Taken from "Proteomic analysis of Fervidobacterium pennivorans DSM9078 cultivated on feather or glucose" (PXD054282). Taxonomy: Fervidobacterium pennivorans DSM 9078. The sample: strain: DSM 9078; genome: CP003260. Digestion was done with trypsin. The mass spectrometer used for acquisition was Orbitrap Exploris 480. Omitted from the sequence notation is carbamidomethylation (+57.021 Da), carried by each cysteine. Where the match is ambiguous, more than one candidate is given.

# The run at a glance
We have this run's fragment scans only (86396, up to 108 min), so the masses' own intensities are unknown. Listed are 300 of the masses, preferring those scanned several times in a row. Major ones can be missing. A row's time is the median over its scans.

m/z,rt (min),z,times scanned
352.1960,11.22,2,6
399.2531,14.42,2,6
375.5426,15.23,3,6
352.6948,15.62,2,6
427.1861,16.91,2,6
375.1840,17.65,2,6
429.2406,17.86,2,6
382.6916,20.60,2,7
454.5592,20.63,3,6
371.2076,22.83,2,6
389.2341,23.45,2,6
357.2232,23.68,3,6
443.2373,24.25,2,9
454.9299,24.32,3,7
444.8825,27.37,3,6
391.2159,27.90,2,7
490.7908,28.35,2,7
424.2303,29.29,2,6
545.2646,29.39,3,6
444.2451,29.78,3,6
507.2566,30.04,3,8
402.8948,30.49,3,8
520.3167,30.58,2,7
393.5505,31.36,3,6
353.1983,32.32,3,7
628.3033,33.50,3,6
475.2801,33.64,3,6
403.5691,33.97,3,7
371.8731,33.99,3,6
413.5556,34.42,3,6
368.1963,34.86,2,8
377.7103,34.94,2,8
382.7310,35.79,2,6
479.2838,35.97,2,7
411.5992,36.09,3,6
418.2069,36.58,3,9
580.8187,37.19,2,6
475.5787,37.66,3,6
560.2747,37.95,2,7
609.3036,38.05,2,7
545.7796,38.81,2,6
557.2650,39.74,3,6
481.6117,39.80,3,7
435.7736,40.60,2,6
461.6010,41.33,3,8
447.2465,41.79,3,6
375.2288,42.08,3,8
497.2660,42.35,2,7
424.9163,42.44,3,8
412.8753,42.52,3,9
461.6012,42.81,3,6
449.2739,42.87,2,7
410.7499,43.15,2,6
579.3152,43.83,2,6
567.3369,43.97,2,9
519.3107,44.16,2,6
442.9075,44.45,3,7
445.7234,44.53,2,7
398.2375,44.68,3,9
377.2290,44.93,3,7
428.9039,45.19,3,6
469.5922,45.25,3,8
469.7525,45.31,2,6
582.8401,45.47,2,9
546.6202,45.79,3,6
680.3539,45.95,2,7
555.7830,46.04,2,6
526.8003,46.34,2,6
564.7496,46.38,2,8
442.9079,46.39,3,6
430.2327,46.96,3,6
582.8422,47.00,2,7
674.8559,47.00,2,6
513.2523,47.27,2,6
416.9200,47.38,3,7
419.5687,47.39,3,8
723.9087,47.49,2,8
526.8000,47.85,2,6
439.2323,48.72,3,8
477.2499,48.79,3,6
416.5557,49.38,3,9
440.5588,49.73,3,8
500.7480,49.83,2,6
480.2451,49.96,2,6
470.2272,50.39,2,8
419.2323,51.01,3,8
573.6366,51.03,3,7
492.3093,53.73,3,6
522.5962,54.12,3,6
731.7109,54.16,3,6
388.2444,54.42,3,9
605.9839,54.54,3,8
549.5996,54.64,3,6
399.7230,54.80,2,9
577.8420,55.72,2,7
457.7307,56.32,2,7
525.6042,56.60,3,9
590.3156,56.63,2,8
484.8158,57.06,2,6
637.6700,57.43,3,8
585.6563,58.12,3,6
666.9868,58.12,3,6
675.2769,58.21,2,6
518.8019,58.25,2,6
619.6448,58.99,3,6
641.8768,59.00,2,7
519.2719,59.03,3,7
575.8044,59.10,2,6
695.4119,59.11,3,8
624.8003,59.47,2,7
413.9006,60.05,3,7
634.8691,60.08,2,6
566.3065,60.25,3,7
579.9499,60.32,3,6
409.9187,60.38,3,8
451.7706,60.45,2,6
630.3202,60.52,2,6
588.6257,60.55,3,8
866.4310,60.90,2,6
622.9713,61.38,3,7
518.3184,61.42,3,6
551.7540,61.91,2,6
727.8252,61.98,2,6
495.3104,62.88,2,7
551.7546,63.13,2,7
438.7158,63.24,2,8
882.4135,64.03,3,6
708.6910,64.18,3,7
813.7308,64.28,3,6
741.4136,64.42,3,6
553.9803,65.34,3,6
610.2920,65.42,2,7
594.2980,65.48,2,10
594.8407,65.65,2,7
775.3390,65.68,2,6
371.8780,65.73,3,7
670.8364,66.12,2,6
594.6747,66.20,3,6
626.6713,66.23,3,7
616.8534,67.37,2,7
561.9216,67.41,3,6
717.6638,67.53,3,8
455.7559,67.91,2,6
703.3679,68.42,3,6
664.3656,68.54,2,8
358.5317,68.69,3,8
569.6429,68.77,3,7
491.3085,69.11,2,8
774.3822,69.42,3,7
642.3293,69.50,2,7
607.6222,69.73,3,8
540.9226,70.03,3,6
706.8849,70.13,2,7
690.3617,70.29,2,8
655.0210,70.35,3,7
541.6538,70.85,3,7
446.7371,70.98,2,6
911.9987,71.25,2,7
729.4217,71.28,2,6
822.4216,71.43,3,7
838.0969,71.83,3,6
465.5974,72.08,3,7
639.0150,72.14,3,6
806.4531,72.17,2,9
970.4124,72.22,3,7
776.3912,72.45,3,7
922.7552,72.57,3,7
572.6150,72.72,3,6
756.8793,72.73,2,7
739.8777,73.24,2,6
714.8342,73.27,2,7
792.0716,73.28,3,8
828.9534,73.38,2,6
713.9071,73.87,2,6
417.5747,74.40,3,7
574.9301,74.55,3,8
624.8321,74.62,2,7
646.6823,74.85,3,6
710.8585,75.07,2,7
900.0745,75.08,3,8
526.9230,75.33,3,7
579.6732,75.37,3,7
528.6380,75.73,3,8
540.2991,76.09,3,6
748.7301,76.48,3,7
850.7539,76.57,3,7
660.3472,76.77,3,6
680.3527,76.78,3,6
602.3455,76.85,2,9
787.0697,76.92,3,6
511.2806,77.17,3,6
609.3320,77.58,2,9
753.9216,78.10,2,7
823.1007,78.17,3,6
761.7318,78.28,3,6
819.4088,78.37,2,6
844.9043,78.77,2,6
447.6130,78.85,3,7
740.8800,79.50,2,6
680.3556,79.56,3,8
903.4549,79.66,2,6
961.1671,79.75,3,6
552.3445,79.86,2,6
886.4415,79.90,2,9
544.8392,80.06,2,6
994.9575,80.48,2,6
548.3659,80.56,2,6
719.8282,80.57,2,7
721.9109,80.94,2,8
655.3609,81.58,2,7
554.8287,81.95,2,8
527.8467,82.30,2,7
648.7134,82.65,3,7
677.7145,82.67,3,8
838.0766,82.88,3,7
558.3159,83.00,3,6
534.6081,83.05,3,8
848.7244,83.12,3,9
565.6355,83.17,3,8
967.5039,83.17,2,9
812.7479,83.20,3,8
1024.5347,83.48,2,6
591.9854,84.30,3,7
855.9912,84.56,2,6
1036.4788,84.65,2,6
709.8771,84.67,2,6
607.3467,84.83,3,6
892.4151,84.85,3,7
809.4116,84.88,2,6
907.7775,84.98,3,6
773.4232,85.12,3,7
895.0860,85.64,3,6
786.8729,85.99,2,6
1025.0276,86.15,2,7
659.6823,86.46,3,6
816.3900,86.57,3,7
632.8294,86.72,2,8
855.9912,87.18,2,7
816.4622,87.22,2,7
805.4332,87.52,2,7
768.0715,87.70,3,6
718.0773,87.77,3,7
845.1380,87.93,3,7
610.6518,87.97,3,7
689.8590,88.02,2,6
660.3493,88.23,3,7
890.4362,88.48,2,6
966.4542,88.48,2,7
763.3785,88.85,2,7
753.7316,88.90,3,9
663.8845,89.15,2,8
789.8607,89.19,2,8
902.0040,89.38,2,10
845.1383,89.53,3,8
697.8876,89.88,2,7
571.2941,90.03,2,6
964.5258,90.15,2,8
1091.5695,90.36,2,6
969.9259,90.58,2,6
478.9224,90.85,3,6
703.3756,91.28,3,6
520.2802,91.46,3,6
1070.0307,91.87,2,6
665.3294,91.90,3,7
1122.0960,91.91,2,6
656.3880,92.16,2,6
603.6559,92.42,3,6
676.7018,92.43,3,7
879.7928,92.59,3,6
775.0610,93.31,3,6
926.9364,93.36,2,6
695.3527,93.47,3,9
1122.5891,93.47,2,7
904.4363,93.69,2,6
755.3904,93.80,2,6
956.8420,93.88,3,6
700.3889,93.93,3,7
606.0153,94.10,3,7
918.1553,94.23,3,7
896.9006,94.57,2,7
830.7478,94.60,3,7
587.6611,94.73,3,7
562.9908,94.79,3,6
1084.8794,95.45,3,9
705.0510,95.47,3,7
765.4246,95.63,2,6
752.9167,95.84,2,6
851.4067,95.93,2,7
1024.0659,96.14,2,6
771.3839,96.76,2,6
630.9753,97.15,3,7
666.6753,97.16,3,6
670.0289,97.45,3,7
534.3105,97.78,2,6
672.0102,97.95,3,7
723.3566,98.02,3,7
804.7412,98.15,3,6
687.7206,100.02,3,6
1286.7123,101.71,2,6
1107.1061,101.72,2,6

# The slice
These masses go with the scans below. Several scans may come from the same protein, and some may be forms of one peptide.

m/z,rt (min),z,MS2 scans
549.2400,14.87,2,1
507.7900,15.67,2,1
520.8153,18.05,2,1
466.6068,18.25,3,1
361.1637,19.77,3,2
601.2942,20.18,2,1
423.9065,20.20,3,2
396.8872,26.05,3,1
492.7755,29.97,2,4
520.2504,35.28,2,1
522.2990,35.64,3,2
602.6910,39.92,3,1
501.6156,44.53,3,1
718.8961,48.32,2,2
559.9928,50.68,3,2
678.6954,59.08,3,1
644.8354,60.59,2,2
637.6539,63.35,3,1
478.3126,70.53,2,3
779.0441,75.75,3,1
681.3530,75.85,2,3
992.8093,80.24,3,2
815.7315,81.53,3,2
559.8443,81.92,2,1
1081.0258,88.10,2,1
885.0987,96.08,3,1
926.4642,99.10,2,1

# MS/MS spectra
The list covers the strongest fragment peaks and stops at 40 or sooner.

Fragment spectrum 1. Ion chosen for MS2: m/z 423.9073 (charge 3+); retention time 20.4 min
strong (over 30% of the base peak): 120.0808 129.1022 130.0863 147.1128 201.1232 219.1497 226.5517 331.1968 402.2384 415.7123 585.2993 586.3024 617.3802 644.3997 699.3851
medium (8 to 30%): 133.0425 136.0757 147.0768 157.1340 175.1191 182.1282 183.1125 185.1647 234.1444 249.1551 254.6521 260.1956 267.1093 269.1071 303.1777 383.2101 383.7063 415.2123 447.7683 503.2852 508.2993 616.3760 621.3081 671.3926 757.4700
Leading candidate: FVEHINKVAGR
Posterior probability: 99%
From: Peptidase family protein (Ferpe_1345, H9UD29)
Fragment assignments:
  120.08 immonium F
  175.12 y1
  219.15 a2
  303.18 y3
  447.77 y8++
  503.29 y9-H2O++
  757.47 y7

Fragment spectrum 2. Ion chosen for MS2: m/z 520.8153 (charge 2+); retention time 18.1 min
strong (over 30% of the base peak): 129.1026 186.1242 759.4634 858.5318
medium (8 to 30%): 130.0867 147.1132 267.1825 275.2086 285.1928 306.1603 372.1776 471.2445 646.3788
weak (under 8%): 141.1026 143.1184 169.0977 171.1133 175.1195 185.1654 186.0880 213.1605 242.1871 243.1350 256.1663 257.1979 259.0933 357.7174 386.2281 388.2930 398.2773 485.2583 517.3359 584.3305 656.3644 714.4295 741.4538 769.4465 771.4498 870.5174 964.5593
Leading candidate: VAVGPVTNRK
Posterior probability: 65%
From: Peptidase family protein (Ferpe_1345, H9UD29), if the peptide is right
Fragment assignments:
  129.10 y1-H2O
  130.09 y1-NH3
  143.12 a2
  147.11 y1
  171.11 b2
  242.19 a3
  357.72 y6++
  386.23 y7++
  714.43 y6
  771.45 y7
  870.52 y8

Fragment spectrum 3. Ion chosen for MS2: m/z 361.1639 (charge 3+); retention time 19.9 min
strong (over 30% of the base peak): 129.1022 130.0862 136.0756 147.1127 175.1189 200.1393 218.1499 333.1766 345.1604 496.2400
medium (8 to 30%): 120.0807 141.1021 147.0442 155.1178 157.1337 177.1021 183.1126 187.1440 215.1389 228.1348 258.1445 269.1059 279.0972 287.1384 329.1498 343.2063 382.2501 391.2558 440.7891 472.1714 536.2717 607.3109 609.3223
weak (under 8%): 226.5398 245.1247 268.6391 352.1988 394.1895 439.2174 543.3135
Leading candidate: YMHNPYEK
Posterior probability: 99%
From: Peptidase family protein (Ferpe_1345, H9UD29)
Fragment assignments:
  129.10 y1-H2O
  130.09 y1-NH3
  136.08 immonium Y
  147.11 y1
  258.14 y2-H2O
  268.64 y4++
  394.19 y6++
  439.22 y3
  536.27 y4

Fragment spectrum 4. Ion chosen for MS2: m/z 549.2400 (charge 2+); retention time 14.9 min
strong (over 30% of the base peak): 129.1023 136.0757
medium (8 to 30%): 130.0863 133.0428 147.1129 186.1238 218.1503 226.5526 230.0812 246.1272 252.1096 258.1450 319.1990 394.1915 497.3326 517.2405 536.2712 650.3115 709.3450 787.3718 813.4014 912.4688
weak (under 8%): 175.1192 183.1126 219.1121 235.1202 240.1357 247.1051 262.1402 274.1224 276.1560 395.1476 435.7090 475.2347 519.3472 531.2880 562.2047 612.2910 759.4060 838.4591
Compared with scan 3, the neutral mass is about 16.00 Da heavier. Recurring here: scan 3's y1, y4 and y6++.
Leading candidate: YM(ox)HNPYEK
Posterior probability: 99%
From: Peptidase family protein (Ferpe_1345, H9UD29)
Fragment assignments:
  129.10 y1-H2O
  130.09 y1-NH3
  136.08 immonium Y
  147.11 y1
  258.15 y2-H2O
  276.16 y2
  394.19 y6++
  517.24 precursor-CH4SO++
  536.27 y4
  562.20 b4
  650.31 y5
  787.37 y6

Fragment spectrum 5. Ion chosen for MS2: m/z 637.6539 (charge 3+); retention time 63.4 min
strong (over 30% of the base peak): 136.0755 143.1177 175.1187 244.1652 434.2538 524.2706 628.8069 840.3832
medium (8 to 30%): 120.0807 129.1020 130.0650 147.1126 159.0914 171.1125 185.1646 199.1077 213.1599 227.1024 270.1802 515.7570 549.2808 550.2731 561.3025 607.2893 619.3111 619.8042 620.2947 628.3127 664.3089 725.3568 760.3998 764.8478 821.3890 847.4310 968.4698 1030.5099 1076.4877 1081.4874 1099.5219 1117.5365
Leading candidate: GIVIDVTHGDEDVPGYPK
Posterior probability: 90%
From: Peptidase family protein (Ferpe_1345, H9UD29)
Fragment assignments:
  129.10 y1-H2O
  136.08 immonium Y
  143.12 a2
  147.11 y1
  171.11 b2
  244.17 y2
  270.18 b3
  561.30 y5
  764.85 y14++
  821.39 y15++
  1076.49 y10

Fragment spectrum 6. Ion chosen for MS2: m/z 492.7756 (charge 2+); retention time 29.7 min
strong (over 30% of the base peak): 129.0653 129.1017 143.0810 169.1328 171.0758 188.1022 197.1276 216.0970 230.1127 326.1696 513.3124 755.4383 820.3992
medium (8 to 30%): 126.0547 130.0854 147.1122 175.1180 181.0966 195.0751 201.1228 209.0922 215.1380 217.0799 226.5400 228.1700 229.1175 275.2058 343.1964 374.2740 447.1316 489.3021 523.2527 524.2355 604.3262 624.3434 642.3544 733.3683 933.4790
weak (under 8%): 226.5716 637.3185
Leading candidate: TQIEPIAGR
Posterior probability: 98%
From: Peptidase family protein (Ferpe_1345, H9UD29)
Fragment assignments:
  175.12 y1
  230.11 b2
  326.17 b3-NH3
  343.20 b3
  513.31 y5
  624.34 y6-H2O
  642.35 y6
  755.44 y7

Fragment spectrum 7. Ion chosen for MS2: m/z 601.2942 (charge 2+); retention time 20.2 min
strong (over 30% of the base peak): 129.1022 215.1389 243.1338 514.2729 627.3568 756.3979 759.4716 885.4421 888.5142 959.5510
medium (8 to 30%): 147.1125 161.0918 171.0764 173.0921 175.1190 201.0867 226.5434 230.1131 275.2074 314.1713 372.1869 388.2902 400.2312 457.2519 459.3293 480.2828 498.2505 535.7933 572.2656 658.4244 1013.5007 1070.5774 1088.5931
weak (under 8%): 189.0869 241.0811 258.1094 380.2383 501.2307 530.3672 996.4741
Leading candidate: STQEEIGGPGAR
Posterior probability: 99%
From: Peptidase family protein (Ferpe_1345, H9UD29)
Fragment assignments:
  161.09 a2
  171.08 b2-H2O
  175.12 y1
  189.09 b2
  400.23 y4
  457.25 y5
  498.25 y10-H2O++
  514.27 y6
  627.36 y7
  756.40 y8
  885.44 y9
  996.47 y10-NH3
  1013.50 y10

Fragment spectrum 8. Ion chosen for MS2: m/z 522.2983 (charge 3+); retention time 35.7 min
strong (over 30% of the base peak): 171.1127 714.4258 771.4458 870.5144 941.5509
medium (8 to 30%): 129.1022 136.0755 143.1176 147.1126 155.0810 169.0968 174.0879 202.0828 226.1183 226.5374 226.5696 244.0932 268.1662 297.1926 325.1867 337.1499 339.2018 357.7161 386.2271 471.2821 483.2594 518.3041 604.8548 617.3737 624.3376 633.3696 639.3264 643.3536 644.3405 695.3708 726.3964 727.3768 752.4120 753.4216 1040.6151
Leading candidate: IGEGPAVAVGPVTNRK
Posterior probability: 99%
From: Peptidase family protein (Ferpe_1345, H9UD29)
Fragment assignments:
  129.10 y1-H2O
  143.12 a2
  147.11 y1
  155.08 int. GP
  169.10 int. PA
  171.11 b2
  226.12 int. GPA
  244.09 int. GEG
  268.17 int. PAV
  325.19 int. GPAV
  339.20 int. PAVA
  357.72 y6++
  386.23 y7++
  471.28 y9++
  518.30 y4
  604.85 y12++
  617.37 y5
  624.34 b7
  633.37 y13++
  695.37 b8
  714.43 y6
  726.40 y15++
  771.45 y7
  870.51 y8
  941.55 y9
  1040.62 y10

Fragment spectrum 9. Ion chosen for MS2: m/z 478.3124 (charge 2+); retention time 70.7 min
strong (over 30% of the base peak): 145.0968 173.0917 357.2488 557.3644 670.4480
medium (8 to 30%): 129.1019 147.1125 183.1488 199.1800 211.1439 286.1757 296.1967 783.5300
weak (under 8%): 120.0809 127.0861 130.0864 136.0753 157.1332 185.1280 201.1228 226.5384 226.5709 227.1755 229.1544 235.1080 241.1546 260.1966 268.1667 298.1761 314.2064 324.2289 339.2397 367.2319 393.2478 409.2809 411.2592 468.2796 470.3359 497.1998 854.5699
Leading candidate: TALISIPLK
Posterior probability: 99%
From: Peptidase family protein (Ferpe_1345, H9UD29)
Fragment assignments:
  129.10 y1-H2O
  130.09 y1-NH3
  145.10 a2
  147.11 y1
  157.13 int. AL-CO
  173.09 b2
  183.15 int. IP-CO
  185.13 int. AL
  199.18 int. LI-CO
  201.12 int. IS
  211.14 int. IP
  227.18 int. LI
  260.20 y2
  268.17 b3-H2O
  286.18 b3
  296.20 int. LIS-H2O
  298.18 int. SIP
  314.21 int. LIS
  324.23 int. IPL
  339.24 y3-H2O
  357.25 y3
  411.26 int. ISIP
  468.28 b5-H2O
  470.34 y4
  557.36 y5
  670.45 y6
  783.53 y7
  854.57 y8

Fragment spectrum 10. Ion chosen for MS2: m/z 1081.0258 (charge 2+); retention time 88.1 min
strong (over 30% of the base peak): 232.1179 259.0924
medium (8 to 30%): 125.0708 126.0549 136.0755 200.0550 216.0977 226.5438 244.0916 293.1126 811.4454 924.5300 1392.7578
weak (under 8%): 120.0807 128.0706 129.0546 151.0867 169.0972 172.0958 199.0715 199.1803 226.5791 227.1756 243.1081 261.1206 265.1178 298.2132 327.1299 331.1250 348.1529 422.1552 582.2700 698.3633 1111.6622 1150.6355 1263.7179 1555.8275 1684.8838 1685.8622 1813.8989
Leading candidate: LLAFSAAHLPEIEYEESQN
Posterior probability: 99%
From: Peptidase family protein (Ferpe_1345, H9UD29)
Fragment assignments:
  120.08 immonium F
  136.08 immonium Y
  199.18 a2
  227.18 b2
  243.11 y2-H2O
  244.09 y2-NH3
  261.12 y2
  298.21 b3
  331.13 y3-NH3
  348.15 y3
  422.16 int. EYE
  811.45 b8
  924.53 b9
  1150.64 b11
  1263.72 b12
  1392.76 b13
  1555.83 b14
  1684.88 b15
  1813.90 b16

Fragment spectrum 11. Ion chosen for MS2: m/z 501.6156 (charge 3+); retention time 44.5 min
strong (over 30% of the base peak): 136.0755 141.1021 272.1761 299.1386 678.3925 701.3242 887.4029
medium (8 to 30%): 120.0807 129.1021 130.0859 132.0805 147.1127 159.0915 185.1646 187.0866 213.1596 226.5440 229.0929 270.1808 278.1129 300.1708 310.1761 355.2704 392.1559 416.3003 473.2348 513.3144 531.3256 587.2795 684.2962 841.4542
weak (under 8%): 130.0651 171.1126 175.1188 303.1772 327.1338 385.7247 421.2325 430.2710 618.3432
Leading candidate: YNIKTQIEPIAGR
Posterior probability: 90%
From: Peptidase family protein (Ferpe_1345, H9UD29)
Fragment assignments:
  136.08 immonium Y
  175.12 y1
  278.11 b2
  303.18 y3
  513.31 y5

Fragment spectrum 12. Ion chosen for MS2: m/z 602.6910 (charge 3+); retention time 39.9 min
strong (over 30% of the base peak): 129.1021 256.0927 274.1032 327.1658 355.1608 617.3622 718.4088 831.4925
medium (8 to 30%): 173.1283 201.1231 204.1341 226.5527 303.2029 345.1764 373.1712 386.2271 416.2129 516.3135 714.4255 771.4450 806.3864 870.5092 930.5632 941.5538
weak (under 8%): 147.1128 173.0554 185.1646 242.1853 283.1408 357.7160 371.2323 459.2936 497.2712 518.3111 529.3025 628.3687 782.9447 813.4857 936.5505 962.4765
Compared with scan 8, the neutral mass is about 241.18 Da heavier. The peaks in common include scan 8's y1, y6, y6++, y7, y7++, y8 and y9. Moved by the same mass: that scan's b8 to 936.55 (b10 here).
Leading candidate: IKIGEGPAVAVGPVTNRK
Posterior probability: 90%
From: Peptidase family protein (Ferpe_1345, H9UD29)
Fragment assignments:
  129.10 y1-H2O
  147.11 y1
  242.19 b2
  357.72 y6++
  386.23 y7++
  714.43 y6
  771.45 y7
  782.94 y16++
  870.51 y8
  936.55 b10
  941.55 y9
Probably mixed in: GDTVITTGGVVGK, charge 2, m/z 602.33; its peaks: b2 173.06, y2 204.13, b3 274.10, y3 303.20, b4 373.17, y5 459.29, y6 516.31, y7 617.36, y8 718.41, y9 831.49, y10 930.56

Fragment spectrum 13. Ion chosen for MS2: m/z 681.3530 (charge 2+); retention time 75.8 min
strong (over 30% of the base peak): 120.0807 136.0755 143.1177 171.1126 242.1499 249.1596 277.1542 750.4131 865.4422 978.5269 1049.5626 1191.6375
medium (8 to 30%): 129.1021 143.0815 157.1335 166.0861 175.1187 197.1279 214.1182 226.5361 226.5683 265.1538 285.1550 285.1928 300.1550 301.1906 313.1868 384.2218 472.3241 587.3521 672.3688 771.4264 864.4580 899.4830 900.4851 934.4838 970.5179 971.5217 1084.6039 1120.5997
Leading candidate: IKTEAEVYYVF
Posterior probability: 80%
From: Peptidase family protein (Ferpe_1345, H9UD29), if the peptide is right
Fragment assignments:
  120.08 immonium F
  136.08 immonium Y
  166.09 y1
  265.15 y2
  672.37 b6
  771.43 b7
  934.48 b8

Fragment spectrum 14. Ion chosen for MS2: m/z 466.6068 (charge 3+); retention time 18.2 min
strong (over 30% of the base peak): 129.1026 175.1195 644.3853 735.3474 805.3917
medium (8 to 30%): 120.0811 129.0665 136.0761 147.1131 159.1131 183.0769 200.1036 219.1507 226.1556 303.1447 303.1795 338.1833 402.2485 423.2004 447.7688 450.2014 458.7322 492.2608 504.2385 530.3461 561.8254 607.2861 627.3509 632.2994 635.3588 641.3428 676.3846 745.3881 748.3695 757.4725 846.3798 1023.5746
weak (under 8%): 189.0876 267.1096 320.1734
Compared with scan 1, this peptide measures about 128.10 Da heavier. Recurring here: scan 1's y1, y3, y7 and y8++.
Leading candidate: KFVEHINKVAGR
Posterior probability: 99%
From: Peptidase family protein (Ferpe_1345, H9UD29)
Fragment assignments:
  120.08 immonium F
  175.12 y1
  303.18 y3
  402.25 y4
  447.77 y8++
  530.35 y5
  561.83 y10++
  635.36 y11++
  641.34 b5
  644.39 y6
  757.47 y7
  1023.57 y9

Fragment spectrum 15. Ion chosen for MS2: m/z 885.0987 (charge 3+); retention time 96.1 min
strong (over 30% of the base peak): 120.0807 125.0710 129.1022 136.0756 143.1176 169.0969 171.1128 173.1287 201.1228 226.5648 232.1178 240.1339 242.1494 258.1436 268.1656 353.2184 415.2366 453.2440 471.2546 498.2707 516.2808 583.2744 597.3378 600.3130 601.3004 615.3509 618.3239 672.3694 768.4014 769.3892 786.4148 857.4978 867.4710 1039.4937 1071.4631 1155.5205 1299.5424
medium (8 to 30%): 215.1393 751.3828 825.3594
Leading candidate: MNQNWKDISIGDLVTLDTEGFEK
Posterior probability: 60%
From: Peptidase family protein (Ferpe_1345, H9UD29), if the peptide is right
Fragment assignments:
  120.08 immonium F
  129.10 y1-H2O
  258.14 y2-H2O
  825.36 y7
  1039.49 y9

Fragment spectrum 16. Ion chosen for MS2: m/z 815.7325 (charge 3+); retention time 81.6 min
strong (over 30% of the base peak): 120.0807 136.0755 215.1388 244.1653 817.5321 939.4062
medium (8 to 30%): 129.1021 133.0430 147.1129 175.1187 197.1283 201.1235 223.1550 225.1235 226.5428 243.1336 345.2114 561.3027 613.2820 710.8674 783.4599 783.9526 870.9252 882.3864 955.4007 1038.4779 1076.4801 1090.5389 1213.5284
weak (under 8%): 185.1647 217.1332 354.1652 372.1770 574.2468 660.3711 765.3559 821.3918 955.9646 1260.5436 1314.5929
Relative to scan 5, the neutral mass is about 534.24 Da heavier. The peaks in common include that scan's y1, y2, y5, y10 and y15++.
Leading candidate: EIEYGIVIDVTHGDEDVPGYPK
Posterior probability: 99%
From: Peptidase family protein (Ferpe_1345, H9UD29)
Fragment assignments:
  129.10 y1-H2O
  136.08 immonium Y
  147.11 y1
  215.14 a2
  225.12 b2-H2O
  243.13 b2
  244.17 y2
  354.17 b3-H2O
  372.18 b3
  561.30 y5
  574.25 b5-H2O
  660.37 y6
  821.39 y15++
  870.93 y16++
  1076.48 y10
  1314.59 y12

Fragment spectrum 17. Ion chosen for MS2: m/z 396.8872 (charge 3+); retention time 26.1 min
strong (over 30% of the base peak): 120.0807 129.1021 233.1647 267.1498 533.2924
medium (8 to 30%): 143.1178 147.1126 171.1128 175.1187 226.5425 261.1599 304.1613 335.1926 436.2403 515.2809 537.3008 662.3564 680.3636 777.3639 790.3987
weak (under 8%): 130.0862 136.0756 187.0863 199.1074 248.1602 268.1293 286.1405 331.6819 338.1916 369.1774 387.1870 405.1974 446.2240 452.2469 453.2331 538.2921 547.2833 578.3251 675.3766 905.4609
Leading candidate: IAVKDVEDTAK
Posterior probability: 85%
From: Peptidase family protein (Ferpe_1345, H9UD29)
Fragment assignments:
  129.10 y1-H2O
  130.09 y1-NH3
  147.11 y1
  453.23 y8++
  538.29 y10++
  777.36 y7
  905.46 y8

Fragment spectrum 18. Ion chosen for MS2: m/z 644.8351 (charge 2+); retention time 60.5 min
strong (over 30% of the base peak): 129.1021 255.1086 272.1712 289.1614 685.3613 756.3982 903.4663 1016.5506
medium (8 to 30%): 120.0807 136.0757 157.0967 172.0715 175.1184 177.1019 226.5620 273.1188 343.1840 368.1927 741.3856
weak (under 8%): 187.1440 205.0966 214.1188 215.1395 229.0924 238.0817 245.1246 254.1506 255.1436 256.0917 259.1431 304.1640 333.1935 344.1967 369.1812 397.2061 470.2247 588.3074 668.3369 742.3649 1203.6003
Leading candidate: NGTIFAPALDNR
Posterior probability: 99%
From: Peptidase family protein (Ferpe_1345, H9UD29)
Fragment assignments:
  120.08 immonium F
  172.07 b2
  175.12 y1
  187.14 int. TI-CO
  215.14 int. TI
  245.12 a3
  255.11 b3-H2O
  256.09 b3-NH3
  273.12 b3
  289.16 y2
  343.18 y6++
  368.19 b4-H2O
  397.21 int. PALD
  588.31 y5
  668.34 y6-NH3
  685.36 y6
  756.40 y7
  903.47 y8
  1016.55 y9

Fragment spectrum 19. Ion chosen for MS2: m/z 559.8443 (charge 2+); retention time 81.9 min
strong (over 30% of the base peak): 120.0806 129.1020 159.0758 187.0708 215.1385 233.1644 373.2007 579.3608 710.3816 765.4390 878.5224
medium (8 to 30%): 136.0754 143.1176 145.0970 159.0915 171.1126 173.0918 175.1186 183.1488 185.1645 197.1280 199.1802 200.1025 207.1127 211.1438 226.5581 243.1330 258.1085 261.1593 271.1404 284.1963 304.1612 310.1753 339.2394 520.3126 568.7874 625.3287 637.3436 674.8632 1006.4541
Leading candidate: TALISIPLKY
Posterior probability: 40%
From: Peptidase family protein (Ferpe_1345, H9UD29), if the peptide is right
Fragment assignments:
  136.08 immonium Y
  145.10 a2
  173.09 b2
  310.18 y2
  520.31 y4

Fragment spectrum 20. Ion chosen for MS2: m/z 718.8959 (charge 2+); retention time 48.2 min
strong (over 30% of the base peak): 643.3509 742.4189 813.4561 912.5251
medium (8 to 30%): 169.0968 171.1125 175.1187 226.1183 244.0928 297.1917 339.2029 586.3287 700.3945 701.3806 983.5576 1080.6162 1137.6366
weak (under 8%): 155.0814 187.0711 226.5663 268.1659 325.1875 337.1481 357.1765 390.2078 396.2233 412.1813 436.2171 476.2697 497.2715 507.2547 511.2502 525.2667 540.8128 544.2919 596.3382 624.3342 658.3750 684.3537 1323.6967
Compared with scan 8, the neutral mass is about 128.10 Da lighter. The peaks in common include that scan's b2 and b7. Moved by the same mass: scan 8's y4 to 390.21 (y3 here), y6 to 586.33 (y5 here), y7 to 643.35 (y6 here), y8 to 742.42 (y7 here), y9 to 813.46 (y8 here).
Leading candidate: IGEGPAVAVGPVTNR
Posterior probability: 99%
From: Peptidase family protein (Ferpe_1345, H9UD29)
Fragment assignments:
  155.08 int. GP
  169.10 int. PA
  171.11 b2
  175.12 y1
  187.07 int. GE
  226.12 int. GPA
  244.09 int. GEG
  268.17 int. PAV
  325.19 int. GPAV
  339.20 int. PAVA
  357.18 b4
  390.21 y3
  436.22 b5-H2O
  497.27 a6
  507.25 b6-H2O
  525.27 b6
  540.81 y11++
  586.33 y5
  596.34 a7
  624.33 b7
  643.35 y6
  742.42 y7
  813.46 y8
  912.53 y9
  983.56 y10
  1080.62 y11
  1137.64 y12
  1323.70 y14

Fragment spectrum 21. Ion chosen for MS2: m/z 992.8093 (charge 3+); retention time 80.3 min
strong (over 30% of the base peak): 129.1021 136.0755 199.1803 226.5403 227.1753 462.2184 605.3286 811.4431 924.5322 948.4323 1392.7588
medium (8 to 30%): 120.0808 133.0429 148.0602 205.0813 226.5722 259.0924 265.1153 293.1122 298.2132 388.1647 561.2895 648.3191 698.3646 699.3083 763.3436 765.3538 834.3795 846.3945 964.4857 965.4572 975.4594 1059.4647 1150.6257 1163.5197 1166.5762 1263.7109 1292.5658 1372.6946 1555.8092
Compared with scan 10, this peptide measures about 815.37 Da heavier. Shared peaks include that scan's b2, b3, b8, b9, b11, b12, b13 and b14. Shifted by that mass: scan 10's y3 to 1163.52 (y11 here).
Leading candidate: LLAFSAAHLPEIEYEESQNADSVKEGE
Posterior probability: 99%
From: Peptidase family protein (Ferpe_1345, H9UD29)
Fragment assignments:
  120.08 immonium F
  136.08 immonium Y
  148.06 y1
  199.18 a2
  205.08 y2
  227.18 b2
  259.09 int. EE
  293.11 int. EY
  298.21 b3
  462.22 y4
  561.29 y5
  648.32 y6
  763.34 y7
  811.44 b8
  834.38 y8
  924.53 b9
  948.43 y9
  1059.46 y10-NH3
  1150.63 b11
  1163.52 y11
  1263.71 b12
  1292.57 y12
  1392.76 b13
  1555.81 b14

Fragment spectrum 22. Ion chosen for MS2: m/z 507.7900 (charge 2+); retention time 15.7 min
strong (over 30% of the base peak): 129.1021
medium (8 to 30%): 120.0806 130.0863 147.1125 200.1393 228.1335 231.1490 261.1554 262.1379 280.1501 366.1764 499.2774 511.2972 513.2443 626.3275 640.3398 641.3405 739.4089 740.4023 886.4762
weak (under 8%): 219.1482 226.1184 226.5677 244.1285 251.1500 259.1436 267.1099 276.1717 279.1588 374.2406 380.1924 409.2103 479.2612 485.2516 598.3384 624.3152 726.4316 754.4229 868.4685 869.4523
Relative to scan 14, the neutral mass is about 383.23 Da lighter. Recurring here: scan 14's b5. Moved by the same mass: that scan's y5 to 147.11 (y1 here), y6 to 261.16 (y2 here), y7 to 374.24 (y3 here), y9 to 640.34 (y5 here).
Leading candidate: KFVEHINK
Posterior probability: 99%
From: Peptidase family protein (Ferpe_1345, H9UD29)
Fragment assignments:
  120.08 immonium F
  129.10 y1-H2O
  130.09 y1-NH3
  147.11 y1
  200.14 int. IN-CO
  228.13 int. IN
  244.13 y2-NH3
  251.15 int. HI
  259.14 b2-NH3
  261.16 y2
  267.11 int. EH
  276.17 b2
  366.18 int. VEH
  374.24 y3
  380.19 int. EHI
  479.26 int. VEHI
  499.28 precursor-NH3++
  511.30 y4
  513.24 int. FVEH
  624.32 b5-NH3
  640.34 y5
  641.34 b5
  726.43 a6
  739.41 y6
  754.42 b6
  868.47 b7
  869.45 y7-NH3
  886.48 y7

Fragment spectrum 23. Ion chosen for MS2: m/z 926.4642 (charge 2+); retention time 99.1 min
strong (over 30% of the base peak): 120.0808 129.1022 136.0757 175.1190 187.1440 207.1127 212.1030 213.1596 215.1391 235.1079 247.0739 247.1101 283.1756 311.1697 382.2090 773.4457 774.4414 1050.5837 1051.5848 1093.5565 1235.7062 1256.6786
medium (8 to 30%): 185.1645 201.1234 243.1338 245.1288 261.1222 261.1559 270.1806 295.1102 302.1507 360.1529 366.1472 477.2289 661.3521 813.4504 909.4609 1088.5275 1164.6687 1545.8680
Leading candidate: DISIGDLVTLDTEGFEK
Posterior probability: 30%
From: Peptidase family protein (Ferpe_1345, H9UD29), if the peptide is right
Fragment assignments:
  120.08 immonium F
  129.10 y1-H2O
  201.12 a2
  813.45 b8

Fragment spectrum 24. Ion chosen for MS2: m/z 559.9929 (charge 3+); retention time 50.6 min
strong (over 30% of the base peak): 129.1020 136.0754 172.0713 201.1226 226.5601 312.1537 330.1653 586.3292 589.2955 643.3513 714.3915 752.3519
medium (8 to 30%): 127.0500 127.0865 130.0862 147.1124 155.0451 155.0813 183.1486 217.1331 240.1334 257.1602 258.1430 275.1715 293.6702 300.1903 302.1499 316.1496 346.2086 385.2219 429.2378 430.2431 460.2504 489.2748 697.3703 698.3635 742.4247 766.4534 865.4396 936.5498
Compared with scan 12, the neutral mass is about 128.09 Da lighter. Recurring here: scan 12's b10. Moved by the same mass, divided by the ion's charge: that scan's y6 to 586.33 (y5 here), y6++ to 293.67 (y5++ here), y7 to 643.35 (y6 here), y8 to 742.42 (y7 here).
Leading candidate: IKIGEGPAVAVGPVTNR
Posterior probability: 90%
From: Peptidase family protein (Ferpe_1345, H9UD29)
Fragment assignments:
  293.67 y5++
  489.27 y4
  586.33 y5
  643.35 y6
  742.42 y7
  766.45 b8
  936.55 b10

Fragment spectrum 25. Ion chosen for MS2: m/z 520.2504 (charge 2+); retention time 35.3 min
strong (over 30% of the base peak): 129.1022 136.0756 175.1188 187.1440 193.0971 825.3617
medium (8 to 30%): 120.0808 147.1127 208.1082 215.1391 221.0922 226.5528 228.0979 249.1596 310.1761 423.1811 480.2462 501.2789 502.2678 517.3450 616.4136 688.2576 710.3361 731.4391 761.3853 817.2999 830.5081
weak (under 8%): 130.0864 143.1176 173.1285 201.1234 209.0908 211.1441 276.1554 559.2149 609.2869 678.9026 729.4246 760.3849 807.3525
Leading candidate: TLDTEGFEK
Posterior probability: 99%
From: Peptidase family protein (Ferpe_1345, H9UD29)
Fragment assignments:
  120.08 immonium F
  129.10 y1-H2O
  130.09 y1-NH3
  147.11 y1
  187.14 a2
  215.14 b2
  276.16 y2
  480.25 y4
  609.29 y5
  710.34 y6
  807.35 y7-H2O
  825.36 y7

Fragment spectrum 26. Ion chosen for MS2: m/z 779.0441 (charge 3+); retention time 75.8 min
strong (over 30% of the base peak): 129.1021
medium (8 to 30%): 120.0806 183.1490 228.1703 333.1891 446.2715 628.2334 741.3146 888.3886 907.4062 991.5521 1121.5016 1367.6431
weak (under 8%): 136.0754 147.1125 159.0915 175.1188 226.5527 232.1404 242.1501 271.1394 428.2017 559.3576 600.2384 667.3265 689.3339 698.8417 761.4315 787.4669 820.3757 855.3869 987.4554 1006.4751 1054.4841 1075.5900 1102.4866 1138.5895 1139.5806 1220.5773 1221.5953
Leading candidate: KVPDYDHIFVDVSMNQNWK
Posterior probability: 99%
From: Peptidase family protein (Ferpe_1345, H9UD29)
Fragment assignments:
  120.08 immonium F
  129.10 y1-H2O
  136.08 immonium Y
  147.11 y1
  159.09 immonium W
  228.17 b2
  333.19 y2
  428.20 b7++
  628.23 int. PDYDH
  689.33 y5
  741.31 int. PDYDHI
  820.38 y6
  907.41 y7
  1006.48 y8
  1054.48 y17++
  1121.50 y9
  1220.58 y10
  1367.64 y11
Probably mixed in: AAQM(ox)M(ox)GFDLILTGR, charge 2, m/z 778.38; its peaks: y1 175.12, y2 232.14, b3 271.14, y4 446.27, y5 559.36, y7 787.47, y9 991.55, y10 1138.59

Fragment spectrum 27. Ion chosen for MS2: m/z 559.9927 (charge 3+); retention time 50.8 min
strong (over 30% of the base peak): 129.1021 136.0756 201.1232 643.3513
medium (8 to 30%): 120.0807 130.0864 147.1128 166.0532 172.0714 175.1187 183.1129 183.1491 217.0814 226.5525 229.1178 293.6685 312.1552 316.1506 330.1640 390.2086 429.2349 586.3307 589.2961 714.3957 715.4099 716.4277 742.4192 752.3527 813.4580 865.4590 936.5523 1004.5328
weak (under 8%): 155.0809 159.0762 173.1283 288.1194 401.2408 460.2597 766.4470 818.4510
Same precursor as scan 24 and at about the same time. Recurring here: that scan's b8, b10, y5, y5++, y6 and y7.
Leading candidate: IKIGEGPAVAVGPVTNR
Posterior probability: 90%
From: Peptidase family protein (Ferpe_1345, H9UD29)
Fragment assignments:
  175.12 y1
  293.67 y5++
  390.21 y3
  586.33 y5
  643.35 y6
  742.42 y7
  766.45 b8
  813.46 y8
  936.55 b10

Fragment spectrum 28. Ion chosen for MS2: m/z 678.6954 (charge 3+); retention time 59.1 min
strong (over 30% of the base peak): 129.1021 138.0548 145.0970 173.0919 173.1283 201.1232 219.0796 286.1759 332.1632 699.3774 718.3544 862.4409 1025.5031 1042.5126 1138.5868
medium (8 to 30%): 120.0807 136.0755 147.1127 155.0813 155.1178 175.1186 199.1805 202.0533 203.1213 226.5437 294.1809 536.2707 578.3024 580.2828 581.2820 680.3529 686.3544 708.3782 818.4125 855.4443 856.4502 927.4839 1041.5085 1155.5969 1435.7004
Against scan 9, the neutral mass is about 1078.45 Da heavier. The peaks in common include that scan's b2, b3 and y1. Moved by the same mass: scan 9's y3 to 1435.70 (y11 here).
Leading candidate: TALISIPLKYM(ox)HNPYEK
Posterior probability: 90%
From: Peptidase family protein (Ferpe_1345, H9UD29)
Fragment assignments:
  129.10 y1-H2O
  136.08 immonium Y
  145.10 a2
  147.11 y1
  155.08 b2-H2O
  173.09 b2
  286.18 b3
  536.27 y4
  686.35 y11-CH4SO++
  718.35 y11++
  818.41 y13++
  1435.70 y11
Probably mixed in: AM(ox)LYYPQELGR, charge 2, m/z 678.83; its peaks: y1 175.12, b2 219.08, b3 332.16, y6 699.38, y7 862.44, y8 1025.50, y9 1138.59

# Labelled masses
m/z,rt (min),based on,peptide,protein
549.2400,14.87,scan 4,YM(ox)HNPYEK,Peptidase family protein (H9UD29)
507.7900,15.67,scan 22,KFVEHINK,Peptidase family protein (H9UD29)
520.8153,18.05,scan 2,VAVGPVTNRK (uncertain),"Peptidase family protein (H9UD29), if the peptide is right"
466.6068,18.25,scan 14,KFVEHINKVAGR,Peptidase family protein (H9UD29)
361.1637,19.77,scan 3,YMHNPYEK,Peptidase family protein (H9UD29)
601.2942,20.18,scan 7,STQEEIGGPGAR,Peptidase family protein (H9UD29)
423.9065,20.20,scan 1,FVEHINKVAGR,Peptidase family protein (H9UD29)
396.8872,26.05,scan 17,IAVKDVEDTAK,Peptidase family protein (H9UD29)
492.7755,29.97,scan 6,TQIEPIAGR,Peptidase family protein (H9UD29)
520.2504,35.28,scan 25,TLDTEGFEK,Peptidase family protein (H9UD29)
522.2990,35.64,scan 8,IGEGPAVAVGPVTNRK,Peptidase family protein (H9UD29)
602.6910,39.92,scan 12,IKIGEGPAVAVGPVTNRK,Peptidase family protein (H9UD29)
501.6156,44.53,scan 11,YNIKTQIEPIAGR,Peptidase family protein (H9UD29)
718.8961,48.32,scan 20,IGEGPAVAVGPVTNR,Peptidase family protein (H9UD29)
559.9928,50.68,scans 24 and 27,IKIGEGPAVAVGPVTNR,Peptidase family protein (H9UD29)
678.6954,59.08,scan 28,TALISIPLKYM(ox)HNPYEK,Peptidase family protein (H9UD29)
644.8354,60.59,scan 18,NGTIFAPALDNR,Peptidase family protein (H9UD29)
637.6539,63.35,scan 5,GIVIDVTHGDEDVPGYPK,Peptidase family protein (H9UD29)
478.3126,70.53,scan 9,TALISIPLK,Peptidase family protein (H9UD29)
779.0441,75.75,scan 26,KVPDYDHIFVDVSMNQNWK,Peptidase family protein (H9UD29)
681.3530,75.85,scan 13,IKTEAEVYYVF (uncertain),"Peptidase family protein (H9UD29), if the peptide is right"
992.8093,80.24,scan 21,LLAFSAAHLPEIEYEESQNADSVKEGE,Peptidase family protein (H9UD29)
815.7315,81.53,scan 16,EIEYGIVIDVTHGDEDVPGYPK,Peptidase family protein (H9UD29)
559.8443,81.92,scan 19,TALISIPLKY (only a guess),"Peptidase family protein (H9UD29), if the peptide is right"
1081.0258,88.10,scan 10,LLAFSAAHLPEIEYEESQN,Peptidase family protein (H9UD29)
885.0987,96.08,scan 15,MNQNWKDISIGDLVTLDTEGFEK (uncertain),"Peptidase family protein (H9UD29), if the peptide is right"
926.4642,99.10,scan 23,DISIGDLVTLDTEGFEK (only a guess),"Peptidase family protein (H9UD29), if the peptide is right"

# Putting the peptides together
- Scans 1, 3, 4, 5, 6, 7, 8, 9, 10, 11, 12, 14, 16, 17, 18, 20, 21, 22, 24, 25, 26, 27 and 28: 21 peptides of Peptidase family protein (Ferpe_1345, H9UD29). These scans cover residues 132-150, 159-179, 206-217, 224-287 and 304-358 of its 358 residues. Scans 2, 13, 15, 19 and 23 may belong here too.